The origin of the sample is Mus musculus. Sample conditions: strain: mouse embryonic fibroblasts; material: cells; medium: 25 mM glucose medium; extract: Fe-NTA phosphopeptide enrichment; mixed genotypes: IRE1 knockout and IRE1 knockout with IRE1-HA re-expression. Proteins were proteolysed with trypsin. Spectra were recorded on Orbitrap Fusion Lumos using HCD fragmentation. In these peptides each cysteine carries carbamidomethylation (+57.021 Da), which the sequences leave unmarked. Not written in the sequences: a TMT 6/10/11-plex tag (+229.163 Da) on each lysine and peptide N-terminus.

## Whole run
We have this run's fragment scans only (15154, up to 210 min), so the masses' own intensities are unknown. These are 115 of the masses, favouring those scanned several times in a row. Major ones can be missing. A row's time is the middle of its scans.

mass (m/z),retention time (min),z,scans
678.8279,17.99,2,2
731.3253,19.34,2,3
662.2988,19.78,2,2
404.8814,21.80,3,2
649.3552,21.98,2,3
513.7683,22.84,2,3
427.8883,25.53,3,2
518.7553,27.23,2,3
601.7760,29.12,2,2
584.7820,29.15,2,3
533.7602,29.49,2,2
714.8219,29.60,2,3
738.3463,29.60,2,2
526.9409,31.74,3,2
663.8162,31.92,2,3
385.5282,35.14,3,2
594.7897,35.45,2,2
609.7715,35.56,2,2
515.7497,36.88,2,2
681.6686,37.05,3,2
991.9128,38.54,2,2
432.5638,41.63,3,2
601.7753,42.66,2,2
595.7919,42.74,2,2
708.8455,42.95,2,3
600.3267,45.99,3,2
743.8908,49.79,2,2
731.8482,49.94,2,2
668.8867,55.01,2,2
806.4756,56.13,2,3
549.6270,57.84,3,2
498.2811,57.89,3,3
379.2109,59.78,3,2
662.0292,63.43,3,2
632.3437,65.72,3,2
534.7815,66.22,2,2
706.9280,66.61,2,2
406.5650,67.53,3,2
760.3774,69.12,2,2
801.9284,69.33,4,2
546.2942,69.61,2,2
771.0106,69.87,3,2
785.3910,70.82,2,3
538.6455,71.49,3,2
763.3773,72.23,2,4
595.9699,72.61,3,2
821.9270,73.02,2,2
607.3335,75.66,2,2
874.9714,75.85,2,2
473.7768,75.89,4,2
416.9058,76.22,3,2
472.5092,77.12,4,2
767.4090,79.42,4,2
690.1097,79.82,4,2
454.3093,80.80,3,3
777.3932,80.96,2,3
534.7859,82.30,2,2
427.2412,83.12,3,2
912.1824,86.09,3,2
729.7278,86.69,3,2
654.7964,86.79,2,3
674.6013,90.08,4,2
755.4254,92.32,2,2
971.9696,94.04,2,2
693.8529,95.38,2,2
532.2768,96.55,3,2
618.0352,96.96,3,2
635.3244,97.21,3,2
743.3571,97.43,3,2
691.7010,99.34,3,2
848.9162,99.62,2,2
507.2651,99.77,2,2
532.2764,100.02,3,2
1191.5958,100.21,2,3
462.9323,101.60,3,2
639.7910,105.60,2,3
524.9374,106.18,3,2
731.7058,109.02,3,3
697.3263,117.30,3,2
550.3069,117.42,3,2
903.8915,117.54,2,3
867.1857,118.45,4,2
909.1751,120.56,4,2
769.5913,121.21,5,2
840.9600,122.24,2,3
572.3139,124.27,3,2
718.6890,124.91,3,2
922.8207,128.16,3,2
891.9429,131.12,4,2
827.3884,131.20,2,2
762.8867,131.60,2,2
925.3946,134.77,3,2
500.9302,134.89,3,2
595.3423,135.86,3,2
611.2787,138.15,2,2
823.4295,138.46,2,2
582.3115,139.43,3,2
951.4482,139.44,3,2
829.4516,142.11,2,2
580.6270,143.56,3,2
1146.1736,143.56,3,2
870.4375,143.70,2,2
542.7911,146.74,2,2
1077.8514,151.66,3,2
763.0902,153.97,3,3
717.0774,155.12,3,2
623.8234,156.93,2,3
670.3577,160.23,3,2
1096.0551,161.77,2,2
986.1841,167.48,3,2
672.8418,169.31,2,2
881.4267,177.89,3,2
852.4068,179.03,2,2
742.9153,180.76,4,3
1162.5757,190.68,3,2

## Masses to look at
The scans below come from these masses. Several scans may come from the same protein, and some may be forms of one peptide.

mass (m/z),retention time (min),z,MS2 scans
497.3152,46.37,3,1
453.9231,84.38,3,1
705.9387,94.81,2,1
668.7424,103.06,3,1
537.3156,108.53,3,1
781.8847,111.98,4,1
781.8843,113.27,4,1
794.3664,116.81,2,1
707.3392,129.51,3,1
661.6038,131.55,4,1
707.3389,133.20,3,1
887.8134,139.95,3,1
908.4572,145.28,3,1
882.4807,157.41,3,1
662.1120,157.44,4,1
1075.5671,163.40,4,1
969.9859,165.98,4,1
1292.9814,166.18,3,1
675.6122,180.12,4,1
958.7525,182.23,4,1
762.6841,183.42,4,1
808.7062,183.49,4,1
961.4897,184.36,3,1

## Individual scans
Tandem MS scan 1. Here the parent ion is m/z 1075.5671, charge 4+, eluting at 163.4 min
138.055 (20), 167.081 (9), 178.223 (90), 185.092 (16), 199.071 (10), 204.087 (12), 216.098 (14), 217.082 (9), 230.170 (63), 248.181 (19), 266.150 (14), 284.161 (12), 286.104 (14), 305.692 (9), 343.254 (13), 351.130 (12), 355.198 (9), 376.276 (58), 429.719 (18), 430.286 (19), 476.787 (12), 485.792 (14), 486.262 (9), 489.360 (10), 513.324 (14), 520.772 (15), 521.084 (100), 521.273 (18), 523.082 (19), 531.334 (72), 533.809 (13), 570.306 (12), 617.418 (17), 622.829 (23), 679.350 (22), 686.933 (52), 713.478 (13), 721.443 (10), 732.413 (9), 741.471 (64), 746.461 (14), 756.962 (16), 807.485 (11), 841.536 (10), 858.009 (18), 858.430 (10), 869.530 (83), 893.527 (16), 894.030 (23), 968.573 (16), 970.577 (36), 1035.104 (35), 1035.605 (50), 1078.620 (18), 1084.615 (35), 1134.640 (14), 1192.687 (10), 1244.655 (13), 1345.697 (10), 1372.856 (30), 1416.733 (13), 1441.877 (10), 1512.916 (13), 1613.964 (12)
Peak assignments:
ion	m/z
y(1)	376.276
y(2)	489.360
y(3)	617.418
y(4)	746.461
y(8)	1372.856
y(8)^2+	686.933
b(1)	343.254
b(2)	430.286
b(3)	531.334
b(5)	741.471
b(6)	869.530
b(7)	970.577
b(8)	1084.615
b(9)	1244.655
b(10)	1345.697
b(11)	1416.733
y(9)-98	1441.877
y(9)-98^2+	721.443
y(10)-98	1512.916
y(10)-98^2+	756.962
y(11)-98	1613.964
y(11)-98^2+	807.485
y(12)-98^2+	858.009
y(13)-98^2+	893.527
y(16)-98^2+	1035.104
y(17)-98^2+	1078.620
b(3)-18	513.324
a(5)	713.478
a(6)	841.536
internal-SP-18	167.081
internal-SP	185.092
internal-SE-18	199.071
internal-TN	216.098
internal-SE	217.082
internal-PSV-18	266.150
internal-PSV	284.161
internal-PSVA	355.198
cleaved tag	230.170
y(13)-98^2+ isotope	894.030
y(16)-98^2+ isotope	1035.605
Peptide candidates: {"LSTPLQTNCTASESVVQSPSVATTAS(+79.97)PATKEQIK": "99%"}

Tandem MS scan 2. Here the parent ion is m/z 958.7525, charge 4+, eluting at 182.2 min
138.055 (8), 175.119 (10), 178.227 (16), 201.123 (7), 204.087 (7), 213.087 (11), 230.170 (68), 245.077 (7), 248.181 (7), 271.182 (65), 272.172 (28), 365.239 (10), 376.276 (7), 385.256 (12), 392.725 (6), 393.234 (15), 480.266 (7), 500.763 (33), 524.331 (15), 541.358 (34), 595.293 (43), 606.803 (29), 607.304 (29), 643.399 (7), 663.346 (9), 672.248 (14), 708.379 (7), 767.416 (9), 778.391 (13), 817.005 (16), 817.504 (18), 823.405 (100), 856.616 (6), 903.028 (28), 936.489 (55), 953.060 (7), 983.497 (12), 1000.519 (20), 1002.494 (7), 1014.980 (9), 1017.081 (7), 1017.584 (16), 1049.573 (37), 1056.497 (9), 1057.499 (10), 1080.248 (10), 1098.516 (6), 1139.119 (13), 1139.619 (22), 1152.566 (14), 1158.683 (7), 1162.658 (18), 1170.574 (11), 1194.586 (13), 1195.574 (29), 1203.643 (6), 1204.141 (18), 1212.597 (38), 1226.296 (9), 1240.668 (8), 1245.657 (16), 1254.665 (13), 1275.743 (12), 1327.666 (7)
Peak assignments:
ion	m/z
y(1)	175.119
y(2)	272.172
y(4)	541.358
y(4)^2+	271.182
y(6)^2+	392.725
y(8)	1000.519
y(8)^2+	500.763
y(10)	1212.597
y(10)^2+	606.803
y(11)^2+	663.346
y(13)^2+	778.391
b(1)	393.234
b(2)	480.266
b(3)	595.293
b(4)	708.379
b(5)	823.405
b(6)	936.489
b(7)	1049.573
b(8)	1162.658
b(9)	1275.743
b(10)^2+	817.005
b(12)^2+	903.028
b(14)^2+	1017.081
b(16)^2+	1139.119
b(17)^2+	1203.643
y(4)-17	524.331
y(6)-17	767.416
y(8)-17	983.497
y(9)-17	1098.516
y(10)-18	1194.586
y(10)-17	1195.574
b(18)-17^2+	1245.657
a(1)	365.239
internal-PD	213.087
internal-ED	245.077
internal-LKGD	643.399
internal-PDSEQD	672.248
cleaved tag	230.170
y(10)^2+ isotope	607.304
b(10)^2+ isotope	817.504
b(14)^2+ isotope	1017.584
b(16)^2+ isotope	1139.619
Peptide candidates: {"YSDIDIILLKGDVEEDETIPDSEQDIRPR": "99%"}

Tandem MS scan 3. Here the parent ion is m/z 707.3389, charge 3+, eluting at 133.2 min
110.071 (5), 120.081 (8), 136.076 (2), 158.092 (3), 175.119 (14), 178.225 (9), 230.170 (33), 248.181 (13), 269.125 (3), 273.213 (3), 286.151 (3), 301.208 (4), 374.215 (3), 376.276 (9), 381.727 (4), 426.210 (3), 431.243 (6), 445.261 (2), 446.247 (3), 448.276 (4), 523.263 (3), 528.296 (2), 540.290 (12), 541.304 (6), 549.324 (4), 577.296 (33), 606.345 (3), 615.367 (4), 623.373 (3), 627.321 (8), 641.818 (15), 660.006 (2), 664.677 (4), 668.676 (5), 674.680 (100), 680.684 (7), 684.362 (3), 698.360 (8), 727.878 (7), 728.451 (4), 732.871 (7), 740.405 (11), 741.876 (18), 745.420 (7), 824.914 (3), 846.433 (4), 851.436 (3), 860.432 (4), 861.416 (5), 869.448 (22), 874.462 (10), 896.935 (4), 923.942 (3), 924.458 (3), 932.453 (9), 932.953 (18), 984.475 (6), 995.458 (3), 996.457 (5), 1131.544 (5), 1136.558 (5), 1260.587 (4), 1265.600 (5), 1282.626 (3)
Peak assignments:
ion	m/z
y(1)	175.119
y(3)	374.215
b(1)	301.208
b(2)	448.276
b(3)	549.324
b(4)	606.345
b(5)^2+	381.727
b(6)^2+	446.247
b(8)^2+	577.296
b(9)	1282.626
b(9)^2+	641.818
b(10)^2+	698.360
b(11)^2+	741.876
y(1)-17	158.092
y(2)-17	286.151
y(5)-98	540.290
y(6)-98	627.321
y(7)-98	740.405
y(8)-98	869.448
y(9)-98	984.475
y(10)-98	1131.544
y(11)-98	1260.587
y(15)-98^2+	861.416
b(5)-17	745.420
b(6)-17	874.462
b(8)-17	1136.558
b(9)-17	1265.600
b(11)-18^2+	732.871
b(13)-98^2+	824.914
b(14)-98^2+	860.432
b(15)-98^2+	924.458
a(1)	273.213
precursor-98^3+	674.680
imm F	120.081
cleaved tag	230.170
Peptide candidates: {"AFTGREFDELSPS(+79.97)AQR": "75%", "AFTGREFDELS(+79.97)PSAQR": "25%"}
The doubt is over which residue is modified.

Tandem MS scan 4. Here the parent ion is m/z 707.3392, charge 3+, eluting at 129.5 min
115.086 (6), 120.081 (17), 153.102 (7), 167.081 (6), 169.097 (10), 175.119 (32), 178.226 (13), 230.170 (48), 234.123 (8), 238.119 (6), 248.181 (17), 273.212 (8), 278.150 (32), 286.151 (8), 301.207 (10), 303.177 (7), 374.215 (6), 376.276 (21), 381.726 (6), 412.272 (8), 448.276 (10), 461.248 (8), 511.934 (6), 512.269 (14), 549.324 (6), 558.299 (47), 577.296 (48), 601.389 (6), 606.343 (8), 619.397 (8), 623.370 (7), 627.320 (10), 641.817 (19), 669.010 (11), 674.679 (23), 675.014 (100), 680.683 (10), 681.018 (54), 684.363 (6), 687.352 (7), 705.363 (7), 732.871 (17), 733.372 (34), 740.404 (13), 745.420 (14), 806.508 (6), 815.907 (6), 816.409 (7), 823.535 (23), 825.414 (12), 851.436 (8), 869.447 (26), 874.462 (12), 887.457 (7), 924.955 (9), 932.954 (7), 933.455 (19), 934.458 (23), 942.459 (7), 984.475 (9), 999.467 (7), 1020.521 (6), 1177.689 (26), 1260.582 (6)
Peak assignments:
ion	m/z
y(1)	175.119
y(2)	303.177
y(3)	374.215
y(4)	461.248
y(5)	558.299
b(1)	301.207
b(2)	448.276
b(3)	549.324
b(4)	606.343
b(5)^2+	381.726
b(8)^2+	577.296
b(9)^2+	641.817
y(2)-17	286.151
y(6)-98	627.320
y(7)-98	740.404
y(8)-98	869.447
y(9)-98	984.475
y(11)-98	1260.582
b(5)-17	745.420
b(6)-17	874.462
b(11)-98^2+	732.871
a(1)	273.212
precursor-98^3+	674.679
imm F	120.081
cleaved tag	230.170
Peptide candidates: {"AFTGREFDELS(+79.97)PSAQR": "99%"}

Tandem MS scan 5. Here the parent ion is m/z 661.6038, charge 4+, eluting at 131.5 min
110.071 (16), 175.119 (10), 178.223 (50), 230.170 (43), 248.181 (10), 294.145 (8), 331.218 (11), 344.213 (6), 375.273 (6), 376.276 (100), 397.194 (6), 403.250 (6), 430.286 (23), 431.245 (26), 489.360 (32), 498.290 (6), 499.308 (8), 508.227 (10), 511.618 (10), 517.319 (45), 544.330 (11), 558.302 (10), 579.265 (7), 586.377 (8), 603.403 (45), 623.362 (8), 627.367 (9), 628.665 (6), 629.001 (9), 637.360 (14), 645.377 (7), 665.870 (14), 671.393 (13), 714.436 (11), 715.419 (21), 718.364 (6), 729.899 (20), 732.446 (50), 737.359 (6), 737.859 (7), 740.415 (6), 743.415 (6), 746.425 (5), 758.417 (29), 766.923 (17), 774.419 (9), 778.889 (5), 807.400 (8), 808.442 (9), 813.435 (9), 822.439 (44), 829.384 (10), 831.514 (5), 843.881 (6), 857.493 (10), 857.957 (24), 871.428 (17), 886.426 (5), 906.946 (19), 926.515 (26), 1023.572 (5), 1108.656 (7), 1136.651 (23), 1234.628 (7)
Peak assignments:
ion	m/z
y(1)	376.276
y(2)	489.360
y(3)	603.403
y(4)	732.446
y(5)	831.514
b(1)	331.218
b(2)	430.286
b(3)	517.319
b(5)	671.393
b(7)	857.493
b(10)	1234.628
b(13)^2+	778.889
b(14)^2+	807.400
b(15)^2+	871.428
b(16)^2+	906.946
y(3)-17	586.377
y(4)-18	714.436
y(4)-17	715.419
b(3)-18	499.308
b(6)-18	740.415
b(8)-98	926.515
b(9)-98	1023.572
b(10)-98	1136.651
b(11)-98^2+	637.360
b(12)-98^2+	665.870
b(13)-98^2+	729.899
b(15)-98^2+	822.439
b(16)-98^2+	857.957
imm H	110.071
cleaved tag	230.170
Peptide candidates: {"TVSPGSVS(+79.97)PIHGQGQAVENLK": "98%"}

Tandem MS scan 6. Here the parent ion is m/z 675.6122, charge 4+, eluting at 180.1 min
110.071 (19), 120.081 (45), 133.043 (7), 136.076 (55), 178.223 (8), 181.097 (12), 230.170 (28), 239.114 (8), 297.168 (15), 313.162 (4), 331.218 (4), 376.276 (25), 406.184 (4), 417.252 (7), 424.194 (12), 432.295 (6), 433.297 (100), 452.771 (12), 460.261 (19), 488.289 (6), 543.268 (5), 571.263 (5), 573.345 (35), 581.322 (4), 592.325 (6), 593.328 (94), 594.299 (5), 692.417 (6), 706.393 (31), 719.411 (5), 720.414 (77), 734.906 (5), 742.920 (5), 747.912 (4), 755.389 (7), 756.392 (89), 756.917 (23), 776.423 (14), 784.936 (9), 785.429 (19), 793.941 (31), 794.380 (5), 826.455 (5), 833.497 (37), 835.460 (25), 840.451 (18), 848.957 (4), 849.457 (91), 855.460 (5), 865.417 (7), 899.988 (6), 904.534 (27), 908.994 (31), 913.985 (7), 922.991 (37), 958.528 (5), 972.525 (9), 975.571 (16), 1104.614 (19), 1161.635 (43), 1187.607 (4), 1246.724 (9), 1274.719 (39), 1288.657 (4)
Peak assignments:
ion	m/z
y(1)	376.276
y(2)	433.297
y(3)	593.328
y(3)^2+	297.168
y(4)	756.392
y(5)	855.460
y(8)	1187.607
y(9)	1288.657
b(1)	331.218
b(2)	460.261
b(3)	573.345
b(4)	720.414
b(5)	833.497
b(6)	904.534
b(7)	975.571
b(8)	1104.614
b(9)	1161.635
b(10)	1274.719
b(11)^2+	706.393
b(12)^2+	756.917
b(13)^2+	785.429
b(14)^2+	849.457
b(15)^2+	922.991
b(16)^2+	972.525
b(12)-18^2+	747.912
b(13)-18^2+	776.423
b(14)-18^2+	840.451
b(15)-18^2+	913.985
a(4)	692.417
a(10)	1246.724
internal-HT	239.114
internal-HTGQ	424.194
imm H	110.071
imm F	120.081
imm C(cam)	133.043
imm Y	136.076
cleaved tag	230.170
Peptide candidates: {"TELFIAAEGIHTGQFVYCGK": "99%"}

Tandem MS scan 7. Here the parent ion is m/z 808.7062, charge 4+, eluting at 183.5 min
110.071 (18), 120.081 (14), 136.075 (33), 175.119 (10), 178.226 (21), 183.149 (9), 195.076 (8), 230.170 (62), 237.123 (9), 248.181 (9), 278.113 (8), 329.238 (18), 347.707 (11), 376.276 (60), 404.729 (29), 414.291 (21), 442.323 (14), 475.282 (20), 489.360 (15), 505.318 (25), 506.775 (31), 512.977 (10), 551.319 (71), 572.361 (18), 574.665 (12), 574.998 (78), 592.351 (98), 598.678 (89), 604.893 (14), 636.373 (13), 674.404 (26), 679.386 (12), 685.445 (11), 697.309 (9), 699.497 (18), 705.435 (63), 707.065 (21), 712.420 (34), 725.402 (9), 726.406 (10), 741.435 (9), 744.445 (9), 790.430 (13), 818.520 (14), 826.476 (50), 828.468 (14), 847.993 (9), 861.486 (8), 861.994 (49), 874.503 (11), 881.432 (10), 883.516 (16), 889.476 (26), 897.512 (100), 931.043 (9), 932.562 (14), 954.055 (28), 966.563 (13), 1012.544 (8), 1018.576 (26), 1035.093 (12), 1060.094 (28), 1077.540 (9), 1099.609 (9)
Peak assignments:
ion	m/z
y(1)	376.276
y(2)	505.318
y(3)	592.351
y(4)	705.435
y(5)	818.520
y(6)	932.562
b(1)	329.238
b(4)	572.361
b(5)	685.445
b(9)^2+	712.420
b(9)^3+	475.282
b(10)^3+	512.977
b(11)^2+	826.476
b(11)^3+	551.319
b(12)^2+	861.994
b(12)^3+	574.998
b(13)^2+	897.512
b(13)^3+	598.678
b(14)^2+	954.055
b(14)^3+	636.373
b(15)^2+	1018.576
b(15)^3+	679.386
b(16)-18^2+	1060.094
internal-YN	278.113
imm H	110.071
imm Y	136.075
cleaved tag	230.170
Peptide candidates: {"VSVGIHKEDIDAAIETYNLLSEK": "99%"}

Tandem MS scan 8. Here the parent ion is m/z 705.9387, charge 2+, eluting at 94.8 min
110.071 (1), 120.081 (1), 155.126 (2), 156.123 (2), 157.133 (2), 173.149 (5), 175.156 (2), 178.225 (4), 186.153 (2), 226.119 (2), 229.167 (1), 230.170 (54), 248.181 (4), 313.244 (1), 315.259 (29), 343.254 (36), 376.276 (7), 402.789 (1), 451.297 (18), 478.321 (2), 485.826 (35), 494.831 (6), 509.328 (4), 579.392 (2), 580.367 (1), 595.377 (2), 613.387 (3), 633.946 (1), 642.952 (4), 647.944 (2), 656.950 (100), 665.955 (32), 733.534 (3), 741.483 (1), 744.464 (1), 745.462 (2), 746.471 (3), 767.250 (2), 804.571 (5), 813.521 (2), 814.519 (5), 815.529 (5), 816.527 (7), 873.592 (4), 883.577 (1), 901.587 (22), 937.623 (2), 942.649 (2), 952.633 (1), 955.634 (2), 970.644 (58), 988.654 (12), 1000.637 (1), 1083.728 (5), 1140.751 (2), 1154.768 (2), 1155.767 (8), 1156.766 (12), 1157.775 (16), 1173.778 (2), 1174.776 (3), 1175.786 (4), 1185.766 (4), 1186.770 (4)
Peak assignments: no assignments
Peptide candidates: no peptide assigned

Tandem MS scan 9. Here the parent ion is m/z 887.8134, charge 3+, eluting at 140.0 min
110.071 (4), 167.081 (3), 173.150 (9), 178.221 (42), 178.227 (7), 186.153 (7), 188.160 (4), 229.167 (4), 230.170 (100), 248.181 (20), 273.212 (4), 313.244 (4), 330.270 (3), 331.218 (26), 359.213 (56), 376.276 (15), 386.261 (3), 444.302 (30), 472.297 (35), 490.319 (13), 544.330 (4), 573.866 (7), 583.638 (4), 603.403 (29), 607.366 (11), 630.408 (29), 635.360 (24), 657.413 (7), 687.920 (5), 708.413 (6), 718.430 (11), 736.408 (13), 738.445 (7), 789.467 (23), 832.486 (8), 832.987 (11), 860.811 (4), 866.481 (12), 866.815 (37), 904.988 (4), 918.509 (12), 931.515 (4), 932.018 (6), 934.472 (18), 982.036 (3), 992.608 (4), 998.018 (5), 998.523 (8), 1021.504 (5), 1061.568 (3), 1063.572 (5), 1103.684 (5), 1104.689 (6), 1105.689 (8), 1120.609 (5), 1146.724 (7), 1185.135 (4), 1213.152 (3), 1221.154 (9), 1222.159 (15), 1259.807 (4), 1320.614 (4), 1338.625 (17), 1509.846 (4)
Peak assignments:
ion	m/z
y(1)	376.276
y(2)	490.319
y(3)	603.403
y(4)	718.430
y(5)	789.467
y(6)	1146.724
y(6)^2+	573.866
y(7)	1259.807
y(7)^2+	630.408
y(8)^2+	687.920
y(9)^2+	738.445
y(11)^2+	832.486
b(1)	359.213
b(2)	472.297
b(3)	635.360
b(4)	736.408
b(6)-64	934.472
b(10)-64	1338.625
b(14)-17^2+	1021.504
a(1)	331.218
a(2)	444.302
a(3)	607.366
a(4)	708.413
precursor-64^3+	866.481
internal-KAD	544.330
internal-DIKA	657.413
cleaved tag	230.170
y(11)^2+ isotope	832.987
Peptide candidates: {"EIYTM(+15.99)DSTTDIKADINK": "99%"}

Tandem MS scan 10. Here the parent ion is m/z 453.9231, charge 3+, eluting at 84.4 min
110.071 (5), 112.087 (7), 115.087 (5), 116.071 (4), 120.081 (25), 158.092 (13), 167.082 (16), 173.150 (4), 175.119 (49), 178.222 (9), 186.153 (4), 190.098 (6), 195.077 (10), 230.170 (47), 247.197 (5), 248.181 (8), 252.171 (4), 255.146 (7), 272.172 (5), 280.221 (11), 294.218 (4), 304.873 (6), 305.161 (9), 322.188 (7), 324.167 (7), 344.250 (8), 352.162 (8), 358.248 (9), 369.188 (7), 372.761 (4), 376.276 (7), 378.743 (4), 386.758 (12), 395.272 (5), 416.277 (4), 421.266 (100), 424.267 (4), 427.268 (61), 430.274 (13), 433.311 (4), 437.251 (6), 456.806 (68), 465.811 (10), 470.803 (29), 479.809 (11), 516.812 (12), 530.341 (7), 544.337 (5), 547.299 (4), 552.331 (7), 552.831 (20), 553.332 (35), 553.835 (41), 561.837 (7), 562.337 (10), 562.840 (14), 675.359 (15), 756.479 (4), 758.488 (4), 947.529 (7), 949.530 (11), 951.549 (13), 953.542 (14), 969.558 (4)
Peak assignments:
ion	m/z
y(1)	175.119
y(2)	322.188
b(1)^2+	294.218
b(3)^2+	358.248
b(4)^2+	386.758
y(1)-17	158.092
y(2)-17	305.161
y(5)-98	547.299
y(7)-98	675.359
b(6)-98^2+	470.803
b(7)-98^2+	544.337
precursor-98^3+	421.266
imm R-17	112.087
imm F	120.081
cleaved tag	230.170
Peptide candidates: {"KGAGS(+79.97)VFR": "99%"}

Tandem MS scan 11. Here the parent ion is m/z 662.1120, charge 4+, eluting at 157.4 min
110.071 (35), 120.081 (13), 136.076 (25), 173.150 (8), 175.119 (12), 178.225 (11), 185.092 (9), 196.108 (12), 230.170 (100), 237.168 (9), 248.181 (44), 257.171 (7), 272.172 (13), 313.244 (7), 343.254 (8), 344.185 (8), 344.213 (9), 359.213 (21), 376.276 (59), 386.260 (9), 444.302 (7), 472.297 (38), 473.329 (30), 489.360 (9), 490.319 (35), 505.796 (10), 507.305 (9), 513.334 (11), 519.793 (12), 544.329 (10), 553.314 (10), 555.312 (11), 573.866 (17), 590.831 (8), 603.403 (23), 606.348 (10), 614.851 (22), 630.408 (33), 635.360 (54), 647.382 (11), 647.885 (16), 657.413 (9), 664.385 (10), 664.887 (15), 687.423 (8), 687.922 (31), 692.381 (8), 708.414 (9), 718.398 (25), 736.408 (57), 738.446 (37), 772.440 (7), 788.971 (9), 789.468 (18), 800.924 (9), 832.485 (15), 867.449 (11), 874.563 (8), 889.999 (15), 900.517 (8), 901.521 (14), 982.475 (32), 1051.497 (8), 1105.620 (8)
Against scan 9, this peptide measures about 16.00 Da lighter. The peaks in common include that scan's y(2), y(3), y(5), y(6)^2+, y(7)^2+, y(8)^2+, y(9)^2+ and y(11)^2+.
Peak assignments:
ion	m/z
y(1)	376.276
y(2)	490.319
y(3)	603.403
y(5)	789.468
y(6)^2+	573.866
y(7)^2+	630.408
y(8)^2+	687.922
y(9)^2+	738.446
y(10)^2+	788.971
y(11)^2+	832.485
y(12)^2+	889.999
b(1)	359.213
b(2)	472.297
b(3)	635.360
b(4)	736.408
b(5)	867.449
b(6)	982.475
y(5)-17	772.440
b(4)-18	718.398
b(7)-18	1051.497
a(2)	444.302
a(4)	708.414
internal-KAD	544.329
internal-DIKA	657.413
internal-TDIK	687.423
imm Y	136.076
cleaved tag	230.170
Peptide candidates: {"EIYTMDSTTDIKADINK": "99%"}

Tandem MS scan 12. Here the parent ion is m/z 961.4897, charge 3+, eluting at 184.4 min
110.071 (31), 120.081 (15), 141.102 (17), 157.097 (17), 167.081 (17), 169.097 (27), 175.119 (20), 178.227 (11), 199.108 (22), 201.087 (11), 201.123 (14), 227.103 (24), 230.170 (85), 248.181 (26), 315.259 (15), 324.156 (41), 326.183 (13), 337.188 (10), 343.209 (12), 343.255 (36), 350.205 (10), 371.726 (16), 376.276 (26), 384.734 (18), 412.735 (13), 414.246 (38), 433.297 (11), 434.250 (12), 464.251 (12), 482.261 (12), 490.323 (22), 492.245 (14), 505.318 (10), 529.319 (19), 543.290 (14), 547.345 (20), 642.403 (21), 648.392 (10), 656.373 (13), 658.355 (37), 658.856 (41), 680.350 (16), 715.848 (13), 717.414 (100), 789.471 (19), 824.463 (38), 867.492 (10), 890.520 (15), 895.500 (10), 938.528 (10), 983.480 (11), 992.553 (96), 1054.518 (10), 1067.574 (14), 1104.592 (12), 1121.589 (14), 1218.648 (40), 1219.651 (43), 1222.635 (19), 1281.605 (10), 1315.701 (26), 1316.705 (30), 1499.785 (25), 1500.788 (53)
Peak assignments:
ion	m/z
y(1)	175.119
y(3)	343.209
y(4)	414.246
y(5)	543.290
y(6)	656.373
y(8)	824.463
y(8)^2+	412.735
y(9)	895.500
y(10)	992.553
y(11)	1121.589
y(12)	1218.648
y(13)	1315.701
y(13)^2+	658.355
y(15)	1499.785
b(1)	343.255
b(2)	490.323
b(3)	547.345
b(4)	648.392
b(7)	983.480
b(8)	1054.518
y(3)-17	326.183
b(5)-98	717.414
a(1)	315.259
internal-PA-28	141.102
internal-PA	169.097
internal-TP	199.108
internal-AE	201.087
internal-VT	201.123
internal-PE	227.103
internal-PPE	324.156
internal-PAPA	337.188
internal-PALEA	482.261
internal-PPEPA	492.245
imm F	120.081
cleaved tag	230.170
y(13)^2+ isotope	658.856
y(12) isotope	1219.651
y(13) isotope	1316.705
Peptide candidates: {"LFGTS(+79.97)PAAEVTPSPPEPAPALEAPAR": "98%"}

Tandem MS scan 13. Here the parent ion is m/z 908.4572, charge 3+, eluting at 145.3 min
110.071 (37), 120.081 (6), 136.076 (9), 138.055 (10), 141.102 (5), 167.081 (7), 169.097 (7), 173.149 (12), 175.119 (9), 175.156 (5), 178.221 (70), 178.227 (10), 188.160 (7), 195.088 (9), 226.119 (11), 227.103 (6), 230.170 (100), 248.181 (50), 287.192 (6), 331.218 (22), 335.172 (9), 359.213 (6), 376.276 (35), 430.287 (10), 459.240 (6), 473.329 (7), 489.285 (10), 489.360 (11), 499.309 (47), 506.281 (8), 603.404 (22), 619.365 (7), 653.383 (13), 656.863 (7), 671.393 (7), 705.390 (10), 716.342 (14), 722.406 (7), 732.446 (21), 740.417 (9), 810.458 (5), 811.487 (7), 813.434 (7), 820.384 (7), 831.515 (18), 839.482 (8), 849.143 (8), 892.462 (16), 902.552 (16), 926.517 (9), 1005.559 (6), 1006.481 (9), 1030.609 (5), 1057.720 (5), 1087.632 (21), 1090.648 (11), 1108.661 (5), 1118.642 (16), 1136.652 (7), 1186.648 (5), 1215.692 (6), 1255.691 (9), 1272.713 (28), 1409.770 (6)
Compared with scan 5, this peptide measures about 79.96 Da heavier. Shared peaks include that scan's b(1), b(2), y(1), y(2), y(3), y(4) and y(5).
Peak assignments:
ion	m/z
y(1)	376.276
y(2)	489.360
y(3)	603.404
y(4)	732.446
y(5)	831.515
y(6)	902.552
y(7)	1030.609
y(8)	1087.632
y(9)	1215.692
y(10)	1272.713
y(11)	1409.770
y(11)^2+	705.390
y(13)^2+	810.458
b(1)	331.218
b(2)	430.287
y(10)-17	1255.691
b(3)-98	499.309
b(5)-98	653.383
b(6)-98	740.417
b(6)-18	820.384
b(7)-98	839.482
b(8)-98	1006.481
internal-HG	195.088
imm H	110.071
cleaved tag	230.170
Peptide candidates: {"TVS(+79.97)PGSVS(+79.97)PIHGQGQAVENLK": "95%"}

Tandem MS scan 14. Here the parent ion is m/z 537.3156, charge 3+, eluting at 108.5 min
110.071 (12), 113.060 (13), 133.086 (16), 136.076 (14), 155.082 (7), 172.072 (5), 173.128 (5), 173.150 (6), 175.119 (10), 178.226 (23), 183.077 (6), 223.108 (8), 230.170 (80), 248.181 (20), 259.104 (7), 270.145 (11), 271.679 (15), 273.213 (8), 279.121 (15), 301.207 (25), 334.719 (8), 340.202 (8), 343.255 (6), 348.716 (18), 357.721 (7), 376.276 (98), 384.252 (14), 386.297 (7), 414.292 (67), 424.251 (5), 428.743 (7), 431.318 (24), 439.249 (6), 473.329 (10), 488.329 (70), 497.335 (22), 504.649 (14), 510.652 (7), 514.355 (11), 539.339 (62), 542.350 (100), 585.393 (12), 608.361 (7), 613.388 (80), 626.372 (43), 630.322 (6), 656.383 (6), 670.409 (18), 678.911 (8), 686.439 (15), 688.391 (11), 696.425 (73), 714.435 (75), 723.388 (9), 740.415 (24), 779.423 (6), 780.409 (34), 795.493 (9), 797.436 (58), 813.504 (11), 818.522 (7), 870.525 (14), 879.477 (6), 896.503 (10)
Peak assignments:
ion	m/z
y(1)	376.276
y(2)	539.339
y(3)	626.372
y(4)	740.415
y(5)	797.436
y(6)	896.503
b(1)	301.207
b(2)	414.292
b(3)	542.350
b(4)	613.388
b(5)	714.435
b(6)	813.504
b(7)	870.525
y(3)-18	608.361
y(4)-17	723.388
y(5)-18	779.423
y(5)-17	780.409
y(6)-17	879.477
b(5)-18	696.425
b(6)-18	795.493
a(1)	273.213
a(2)	386.297
a(3)	514.355
a(4)	585.393
a(5)	686.439
internal-GN	172.072
internal-GNS	259.104
imm Y	136.076
cleaved tag	230.170
Peptide candidates: {"ALQATVGNSYK": "99%"}

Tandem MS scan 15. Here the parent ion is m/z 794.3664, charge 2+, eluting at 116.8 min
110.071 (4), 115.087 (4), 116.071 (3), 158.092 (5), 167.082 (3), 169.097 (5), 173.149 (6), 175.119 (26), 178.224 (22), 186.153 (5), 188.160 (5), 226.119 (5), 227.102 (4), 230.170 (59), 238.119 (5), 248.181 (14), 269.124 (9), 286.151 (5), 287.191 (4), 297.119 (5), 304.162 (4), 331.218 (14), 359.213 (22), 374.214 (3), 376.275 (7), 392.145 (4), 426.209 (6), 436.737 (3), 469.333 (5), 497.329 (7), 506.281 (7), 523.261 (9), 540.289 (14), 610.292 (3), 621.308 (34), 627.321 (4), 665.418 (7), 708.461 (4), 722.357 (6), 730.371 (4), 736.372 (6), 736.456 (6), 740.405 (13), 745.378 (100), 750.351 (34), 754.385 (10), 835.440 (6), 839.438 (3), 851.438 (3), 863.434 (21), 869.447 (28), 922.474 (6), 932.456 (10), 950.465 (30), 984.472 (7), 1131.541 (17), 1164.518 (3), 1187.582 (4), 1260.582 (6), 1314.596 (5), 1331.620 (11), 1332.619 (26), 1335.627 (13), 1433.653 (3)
Peak assignments:
ion	m/z
y(1)	175.119
y(3)	374.214
b(1)	359.213
b(2)	506.281
b(3)	621.308
b(4)	750.351
b(5)	863.434
b(6)	950.465
y(1)-17	158.092
y(2)-17	286.151
y(5)-98	540.289
y(6)-98	627.321
y(7)-98	740.405
y(8)-98	869.447
y(9)-98	984.472
y(10)-98	1131.541
b(6)-18	932.456
b(9)-98	1187.582
a(1)	331.218
a(4)	722.357
a(5)	835.440
a(6)	922.474
precursor-98^2+	745.378
internal-FDE	392.145
cleaved tag	230.170
Peptide candidates: {"EFDELSPS(+79.97)AQR": "98%"}

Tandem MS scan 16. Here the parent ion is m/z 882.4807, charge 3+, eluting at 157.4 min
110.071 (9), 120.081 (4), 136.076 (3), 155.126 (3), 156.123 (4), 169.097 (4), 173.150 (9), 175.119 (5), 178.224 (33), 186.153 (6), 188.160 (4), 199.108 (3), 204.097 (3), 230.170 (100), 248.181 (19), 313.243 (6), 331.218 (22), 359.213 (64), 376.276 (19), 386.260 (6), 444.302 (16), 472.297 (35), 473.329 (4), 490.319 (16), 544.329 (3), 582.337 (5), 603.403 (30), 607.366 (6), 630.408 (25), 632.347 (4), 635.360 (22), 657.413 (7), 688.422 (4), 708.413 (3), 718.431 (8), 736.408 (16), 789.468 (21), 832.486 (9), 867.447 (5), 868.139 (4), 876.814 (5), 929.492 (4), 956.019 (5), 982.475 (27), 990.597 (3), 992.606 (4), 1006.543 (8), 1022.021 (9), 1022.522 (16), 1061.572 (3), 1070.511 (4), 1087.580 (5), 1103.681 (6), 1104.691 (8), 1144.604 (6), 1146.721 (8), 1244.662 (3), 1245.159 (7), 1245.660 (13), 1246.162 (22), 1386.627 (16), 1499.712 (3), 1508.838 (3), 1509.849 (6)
The same neutral mass as scan 11, in a different charge state and at about the same time. The peaks in common include scan 11's b(5), b(6), y(1), y(2), y(3), y(5), y(7)^2+ and y(11)^2+.
Peak assignments:
ion	m/z
y(1)	376.276
y(2)	490.319
y(3)	603.403
y(4)	718.431
y(5)	789.468
y(6)	1146.721
y(7)^2+	630.408
y(11)^2+	832.486
y(15)^2+	1087.580
b(1)	359.213
b(2)	472.297
b(3)	635.360
b(4)	736.408
b(5)	867.447
b(6)	982.475
b(10)	1386.627
b(11)	1499.712
b(14)^2+	1022.021
a(1)	331.218
a(2)	444.302
a(3)	607.366
a(4)	708.413
precursor-17^3+	876.814
internal-KAD	544.329
internal-DIKA	657.413
imm Y	136.076
cleaved tag	230.170
b(14)^2+ isotope	1022.522
Peptide candidates: {"EIYTMDSTTDIKADINK": "99%"}

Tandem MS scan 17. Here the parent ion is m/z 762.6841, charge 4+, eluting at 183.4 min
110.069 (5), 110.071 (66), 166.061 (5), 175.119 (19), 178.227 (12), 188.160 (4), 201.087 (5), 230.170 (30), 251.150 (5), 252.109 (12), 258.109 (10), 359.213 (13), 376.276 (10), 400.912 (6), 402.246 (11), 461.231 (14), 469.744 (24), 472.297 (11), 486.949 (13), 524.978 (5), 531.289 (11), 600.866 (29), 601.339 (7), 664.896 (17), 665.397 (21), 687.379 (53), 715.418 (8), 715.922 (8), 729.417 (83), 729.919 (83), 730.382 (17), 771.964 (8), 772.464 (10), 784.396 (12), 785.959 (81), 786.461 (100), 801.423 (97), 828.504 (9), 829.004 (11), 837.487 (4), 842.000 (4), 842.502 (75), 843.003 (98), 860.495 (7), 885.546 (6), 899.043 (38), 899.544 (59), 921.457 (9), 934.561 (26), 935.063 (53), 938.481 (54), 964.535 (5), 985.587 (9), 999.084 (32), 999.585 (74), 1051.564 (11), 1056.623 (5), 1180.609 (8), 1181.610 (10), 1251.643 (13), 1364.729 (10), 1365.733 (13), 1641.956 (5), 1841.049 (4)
Peak assignments:
ion	m/z
y(1)	175.119
y(3)	402.246
y(4)	531.289
y(6)	687.379
y(7)	801.423
y(8)	938.481
y(8)^2+	469.744
y(9)	1051.564
y(10)	1180.609
y(11)	1251.643
y(12)	1364.729
b(1)	359.213
b(2)	472.297
b(3)	601.339
b(4)	730.382
b(6)^2+	600.866
b(7)^2+	664.896
b(8)^2+	729.417
b(9)^2+	785.959
b(10)^2+	842.502
b(11)^2+	899.043
b(12)^2+	934.561
b(13)^2+	999.084
y(7)-17	784.396
y(8)-17	921.457
y(8)-17^2+	461.231
internal-AE	201.087
internal-IH	251.150
internal-HN	252.109
internal-QE	258.109
imm H	110.071
cleaved tag	230.170
b(7)^2+ isotope	665.397
b(8)^2+ isotope	729.919
b(9)^2+ isotope	786.461
b(10)^2+ isotope	843.003
b(11)^2+ isotope	899.544
b(12)^2+ isotope	935.063
b(13)^2+ isotope	999.585
y(10) isotope	1181.610
y(12) isotope	1365.733
Peptide candidates: {"EIEELKQELILAEIHNGVEQVR": "99%"}

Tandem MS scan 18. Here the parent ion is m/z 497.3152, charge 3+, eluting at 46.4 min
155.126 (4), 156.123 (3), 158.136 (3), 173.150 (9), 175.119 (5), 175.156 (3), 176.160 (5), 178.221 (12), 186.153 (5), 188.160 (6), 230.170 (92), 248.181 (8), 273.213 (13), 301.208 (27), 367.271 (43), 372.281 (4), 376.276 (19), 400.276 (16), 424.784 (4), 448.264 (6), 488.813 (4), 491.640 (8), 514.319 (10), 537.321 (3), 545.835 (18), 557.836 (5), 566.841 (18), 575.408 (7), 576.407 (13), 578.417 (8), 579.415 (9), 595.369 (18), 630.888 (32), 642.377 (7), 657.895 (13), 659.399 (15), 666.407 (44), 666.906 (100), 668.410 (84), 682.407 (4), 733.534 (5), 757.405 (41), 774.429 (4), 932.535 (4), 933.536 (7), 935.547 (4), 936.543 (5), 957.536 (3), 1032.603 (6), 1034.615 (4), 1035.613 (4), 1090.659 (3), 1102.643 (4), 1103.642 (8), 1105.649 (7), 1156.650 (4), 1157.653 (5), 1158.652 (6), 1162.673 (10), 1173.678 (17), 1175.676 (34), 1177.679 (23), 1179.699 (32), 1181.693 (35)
Peak assignments:
ion	m/z
y(1)	376.276
y(2)	733.534
y(2)^2+	367.271
y(3)^2+	424.784
y(4)^2+	488.813
y(5)	1090.659
y(5)^2+	545.835
y(6)^2+	595.369
b(1)	301.208
b(2)	400.276
b(3)	514.319
b(4)	642.377
b(5)	757.405
b(6)^2+	557.836
y(5)-17^2+	537.321
a(1)	273.213
a(2)	372.281
precursor-17^3+	491.640
cleaved tag	230.170
Peptide candidates: {"AVNQDKK": "99%"}

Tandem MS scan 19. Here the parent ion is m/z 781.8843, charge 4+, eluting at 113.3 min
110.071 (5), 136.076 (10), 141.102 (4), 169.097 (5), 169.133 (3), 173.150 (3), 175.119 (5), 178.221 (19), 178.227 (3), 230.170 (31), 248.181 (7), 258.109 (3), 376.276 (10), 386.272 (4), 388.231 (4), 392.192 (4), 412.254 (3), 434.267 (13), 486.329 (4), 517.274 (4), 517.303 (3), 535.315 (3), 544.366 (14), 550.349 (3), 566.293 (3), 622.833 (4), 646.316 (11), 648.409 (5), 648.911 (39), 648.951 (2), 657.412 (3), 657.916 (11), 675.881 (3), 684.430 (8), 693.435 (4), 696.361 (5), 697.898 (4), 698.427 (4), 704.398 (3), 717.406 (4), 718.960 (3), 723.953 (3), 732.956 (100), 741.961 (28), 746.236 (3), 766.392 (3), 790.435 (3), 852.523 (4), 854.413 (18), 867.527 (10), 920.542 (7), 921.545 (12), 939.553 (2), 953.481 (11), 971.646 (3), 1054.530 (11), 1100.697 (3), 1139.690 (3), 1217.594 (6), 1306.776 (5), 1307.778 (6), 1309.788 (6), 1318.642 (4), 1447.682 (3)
Peak assignments:
ion	m/z
y(1)	175.119
y(3)	388.231
y(4)	517.274
y(5)	646.316
y(6)^2+	392.192
y(7)	854.413
y(8)	953.481
y(9)	1054.530
y(10)	1217.594
y(11)	1318.642
y(12)	1447.682
b(1)	386.272
b(10)^2+	696.361
b(6)-98	867.527
b(6)-98^2+	434.267
b(8)-18^2+	566.293
b(9)-18^2+	622.833
b(11)-98^2+	675.881
b(12)-18^2+	766.392
b(13)-98^2+	790.435
imm H	110.071
imm Y	136.076
cleaved tag	230.170
Peptide candidates: {"RPLTTS(+79.97)PSLEGTQETYTVAHEENVR": "80%", "RPLTT(+79.97)SPSLEGTQETYTVAHEENVR": "10%", "RPLT(+79.97)TSPSLEGTQETYTVAHEENVR": "10%"}
The doubt is over which residue is modified.

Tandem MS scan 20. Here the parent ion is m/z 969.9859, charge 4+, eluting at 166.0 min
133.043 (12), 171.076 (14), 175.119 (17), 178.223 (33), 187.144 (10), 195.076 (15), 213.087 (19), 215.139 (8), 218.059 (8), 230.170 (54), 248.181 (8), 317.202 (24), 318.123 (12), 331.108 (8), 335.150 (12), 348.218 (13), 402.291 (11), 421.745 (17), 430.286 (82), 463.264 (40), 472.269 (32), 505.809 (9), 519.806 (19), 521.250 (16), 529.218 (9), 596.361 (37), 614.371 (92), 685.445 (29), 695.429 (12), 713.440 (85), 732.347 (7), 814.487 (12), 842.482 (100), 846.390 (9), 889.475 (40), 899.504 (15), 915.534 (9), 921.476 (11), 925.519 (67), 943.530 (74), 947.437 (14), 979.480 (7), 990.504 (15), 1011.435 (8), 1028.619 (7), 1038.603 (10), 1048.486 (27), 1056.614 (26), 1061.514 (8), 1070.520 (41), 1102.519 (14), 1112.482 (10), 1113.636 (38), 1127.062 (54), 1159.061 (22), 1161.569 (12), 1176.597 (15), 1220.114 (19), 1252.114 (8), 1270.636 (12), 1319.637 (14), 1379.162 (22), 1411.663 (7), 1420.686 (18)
Peak assignments:
ion	m/z
y(1)	175.119
y(2)	335.150
y(4)	521.250
y(8)	1011.435
y(9)	1112.482
y(14)^2+	921.476
y(17)^2+	1102.519
y(18)^2+	1159.061
y(20)^2+	1252.114
b(1)	317.202
b(2)	430.286
b(4)	614.371
b(5)	713.440
b(6)	842.482
b(7)	943.530
b(8)	1056.614
b(9)	1113.636
y(2)-17	318.123
y(6)-64	732.347
y(7)-64	846.390
y(8)-64	947.437
y(9)-64	1048.486
y(10)-64	1161.569
y(12)-64	1319.637
y(13)-64	1420.686
y(14)-64^2+	889.475
y(17)-64^2+	1070.520
y(18)-64^2+	1127.062
y(20)-64^2+	1220.114
b(4)-18	596.361
b(5)-18	695.429
b(7)-18	925.519
b(8)-18	1038.603
a(2)	402.291
a(5)	685.445
a(6)	814.487
a(7)	915.534
a(8)	1028.619
internal-TL-28	187.144
internal-TL	215.139
internal-GC	218.059
imm C(cam)	133.043
cleaved tag	230.170
Peptide candidates: {"SLPSVETLGCTSVICSDKTGTLTTNQM(+15.99)SVCR": "99%"}

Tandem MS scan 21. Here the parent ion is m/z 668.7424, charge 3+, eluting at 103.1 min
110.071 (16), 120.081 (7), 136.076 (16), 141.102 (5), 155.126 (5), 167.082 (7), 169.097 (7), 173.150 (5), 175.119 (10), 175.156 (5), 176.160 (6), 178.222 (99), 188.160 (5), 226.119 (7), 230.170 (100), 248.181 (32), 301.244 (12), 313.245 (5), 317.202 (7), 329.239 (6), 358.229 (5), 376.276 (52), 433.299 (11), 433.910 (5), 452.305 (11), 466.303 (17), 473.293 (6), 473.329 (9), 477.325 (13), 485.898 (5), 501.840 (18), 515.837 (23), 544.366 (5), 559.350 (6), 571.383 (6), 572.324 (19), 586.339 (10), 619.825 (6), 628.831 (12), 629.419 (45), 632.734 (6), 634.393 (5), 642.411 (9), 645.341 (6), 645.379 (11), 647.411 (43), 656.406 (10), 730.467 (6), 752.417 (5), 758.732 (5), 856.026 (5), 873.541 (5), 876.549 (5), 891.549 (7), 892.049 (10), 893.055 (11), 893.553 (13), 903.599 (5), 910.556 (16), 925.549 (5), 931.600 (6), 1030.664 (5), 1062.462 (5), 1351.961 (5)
Peak assignments:
ion	m/z
y(1)	376.276
y(4)	629.419
y(5)	730.467
b(1)	329.239
b(3)	473.293
b(5)	931.600
b(5)^2+	466.303
b(6)	1030.664
b(6)^2+	515.837
y(7)-64	910.556
a(1)	301.244
a(5)	903.599
precursor-64^3+	647.411
cleaved tag	230.170
Peptide candidates: {"VGSTKVPM(+15.99)TPGVK": "99%"}

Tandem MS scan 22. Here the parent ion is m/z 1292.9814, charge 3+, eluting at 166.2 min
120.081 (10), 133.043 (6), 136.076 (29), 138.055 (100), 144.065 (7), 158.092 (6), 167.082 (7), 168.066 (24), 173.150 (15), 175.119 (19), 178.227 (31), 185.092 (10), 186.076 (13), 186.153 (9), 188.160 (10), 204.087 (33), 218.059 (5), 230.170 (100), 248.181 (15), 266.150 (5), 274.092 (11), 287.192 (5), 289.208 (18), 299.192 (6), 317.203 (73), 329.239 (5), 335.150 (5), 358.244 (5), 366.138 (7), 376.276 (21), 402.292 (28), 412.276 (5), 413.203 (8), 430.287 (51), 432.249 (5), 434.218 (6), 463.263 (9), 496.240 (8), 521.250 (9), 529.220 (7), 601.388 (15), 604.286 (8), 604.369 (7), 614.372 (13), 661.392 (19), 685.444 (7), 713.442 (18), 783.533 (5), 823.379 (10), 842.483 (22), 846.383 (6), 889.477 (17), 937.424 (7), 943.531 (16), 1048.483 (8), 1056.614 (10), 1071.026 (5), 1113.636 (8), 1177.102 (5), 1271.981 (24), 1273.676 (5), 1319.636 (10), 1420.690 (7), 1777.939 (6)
The same neutral mass as scan 20, in a different charge state and at about the same time. The peaks in common include that scan's b(5), b(6), b(7), b(8), b(9), y(1), y(2) and y(4).
Peak assignments:
ion	m/z
y(1)	175.119
y(2)	335.150
y(3)	434.218
y(4)	521.250
b(1)	317.203
b(2)	430.287
b(4)	614.372
b(5)	713.442
b(6)	842.483
b(7)	943.531
b(8)	1056.614
b(9)	1113.636
b(10)	1273.676
y(1)-17	158.092
y(9)-64	1048.483
y(10)-18^2+	604.286
y(12)-64	1319.636
y(13)-64	1420.690
y(14)-64	1777.939
b(2)-18	412.276
a(1)	289.208
a(2)	402.292
a(5)	685.444
internal-PSVE	413.203
imm C(cam)	133.043
cleaved tag	230.170
Peptide candidates: {"SLPSVETLGCTSVICSDKTGTLTTNQM(+15.99)SVCR": "90%"}

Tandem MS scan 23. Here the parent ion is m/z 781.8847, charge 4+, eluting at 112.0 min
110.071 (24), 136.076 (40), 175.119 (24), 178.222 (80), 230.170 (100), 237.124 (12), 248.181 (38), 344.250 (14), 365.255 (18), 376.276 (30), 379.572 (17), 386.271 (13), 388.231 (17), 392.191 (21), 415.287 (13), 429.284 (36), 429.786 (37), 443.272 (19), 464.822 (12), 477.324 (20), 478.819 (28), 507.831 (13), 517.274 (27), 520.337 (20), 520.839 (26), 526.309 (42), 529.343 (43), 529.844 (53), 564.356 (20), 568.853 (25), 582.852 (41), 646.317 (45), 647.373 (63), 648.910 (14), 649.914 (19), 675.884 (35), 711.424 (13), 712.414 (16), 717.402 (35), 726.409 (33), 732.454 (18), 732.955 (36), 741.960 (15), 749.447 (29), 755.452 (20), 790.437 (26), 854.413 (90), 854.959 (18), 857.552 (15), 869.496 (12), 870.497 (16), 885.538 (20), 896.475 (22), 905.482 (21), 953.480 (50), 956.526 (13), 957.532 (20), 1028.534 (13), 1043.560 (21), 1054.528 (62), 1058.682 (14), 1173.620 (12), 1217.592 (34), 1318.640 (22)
Peak assignments:
ion	m/z
y(1)	175.119
y(3)	388.231
y(4)	517.274
y(5)	646.317
y(6)^2+	392.191
y(7)	854.413
y(8)	953.480
y(9)	1054.528
y(10)	1217.592
y(11)	1318.640
b(1)	386.271
b(6)	885.538
b(6)^2+	443.272
b(8)-98^2+	526.309
b(9)-98^2+	582.852
b(10)-98^2+	647.373
b(11)-98^2+	675.884
b(12)-98^2+	726.409
b(13)-98^2+	790.437
b(14)-98^2+	854.959
b(15)-98^2+	905.482
imm H	110.071
imm Y	136.076
cleaved tag	230.170
Peptide candidates: {"RPLTTSPS(+79.97)LEGTQETYTVAHEENVR": "95%"}

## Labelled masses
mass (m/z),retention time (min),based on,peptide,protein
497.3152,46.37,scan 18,AVNQDKK,Atp2a2 (or a close relative)
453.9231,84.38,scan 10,KGAGS(+79.97)VFR,Rpl8
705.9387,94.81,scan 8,no label,-
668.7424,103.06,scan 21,VGSTKVPM(+15.99)TPGVK,Atp2a2
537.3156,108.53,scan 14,ALQATVGNSYK,Lamp1
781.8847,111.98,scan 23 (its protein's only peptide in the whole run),RPLTTSPS(+79.97)LEGTQETYTVAHEENVR,Mcrip2 (rests on one peptide)
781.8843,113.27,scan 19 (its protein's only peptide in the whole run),RPLTTS(+79.97)PSLEGTQETYTVAHEENVR (site uncertain),Mcrip2 (rests on one peptide)
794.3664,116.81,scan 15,EFDELSPS(+79.97)AQR,Atp2a2
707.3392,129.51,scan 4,AFTGREFDELS(+79.97)PSAQR,Atp2a2
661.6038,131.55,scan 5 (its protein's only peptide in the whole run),TVSPGSVS(+79.97)PIHGQGQAVENLK,Itsn2 (rests on one peptide)
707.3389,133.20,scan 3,AFTGREFDELSPS(+79.97)AQR (site uncertain),Atp2a2
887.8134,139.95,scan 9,EIYTM(+15.99)DSTTDIKADINK,Lamp1
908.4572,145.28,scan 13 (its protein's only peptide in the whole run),TVS(+79.97)PGSVS(+79.97)PIHGQGQAVENLK,Itsn2 (rests on one peptide)
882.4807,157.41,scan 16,EIYTMDSTTDIKADINK,Lamp1
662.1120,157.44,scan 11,EIYTMDSTTDIKADINK,Lamp1
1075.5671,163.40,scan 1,LSTPLQTNCTASESVVQSPSVATTAS(+79.97)PATKEQIK,Aimp1
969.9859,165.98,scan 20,SLPSVETLGCTSVICSDKTGTLTTNQM(+15.99)SVCR,Atp2a2 (or a close relative)
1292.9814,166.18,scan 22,SLPSVETLGCTSVICSDKTGTLTTNQM(+15.99)SVCR,Atp2a2 (or a close relative)
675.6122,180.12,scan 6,TELFIAAEGIHTGQFVYCGK,Rpl8
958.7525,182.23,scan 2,YSDIDIILLKGDVEEDETIPDSEQDIRPR,Tnpo1
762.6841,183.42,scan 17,EIEELKQELILAEIHNGVEQVR,Aimp1
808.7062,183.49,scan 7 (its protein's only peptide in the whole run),VSVGIHKEDIDAAIETYNLLSEK,Rrm1 (rests on one peptide)
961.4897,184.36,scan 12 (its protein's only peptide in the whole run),LFGTS(+79.97)PAAEVTPSPPEPAPALEAPAR,Rabl6 (rests on one peptide)

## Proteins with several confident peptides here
- Scans 1 and 17: 2 peptides of Aminoacyl tRNA synthase complex-interacting multifunctional protein 1 (Aimp1, P31230). These scans cover residues 58-79 and 82-115 of its 310 residues.
- Scans 3, 4, 15, 18, 20, 21 and 22: 5 peptides of Sarcoplasmic/endoplasmic reticulum calcium ATPase 2 (Atp2a2, O55143). These scans cover residues 199-205, 335-365, 529-541 and 651-666 of its 1044 residues. 2 of the peptides could also come from a close relative.
- Scans 6 and 10: 2 peptides of Large ribosomal subunit protein uL2 (Rpl8, P62918). These scans cover residues 10-17 and 73-92 of its 257 residues.
- Scans 9, 11, 14 and 16: 2 peptides of Lysosome-associated membrane glycoprotein 1 (Lamp1, P11438). These scans cover residues 129-145 and 316-326 of its 406 residues.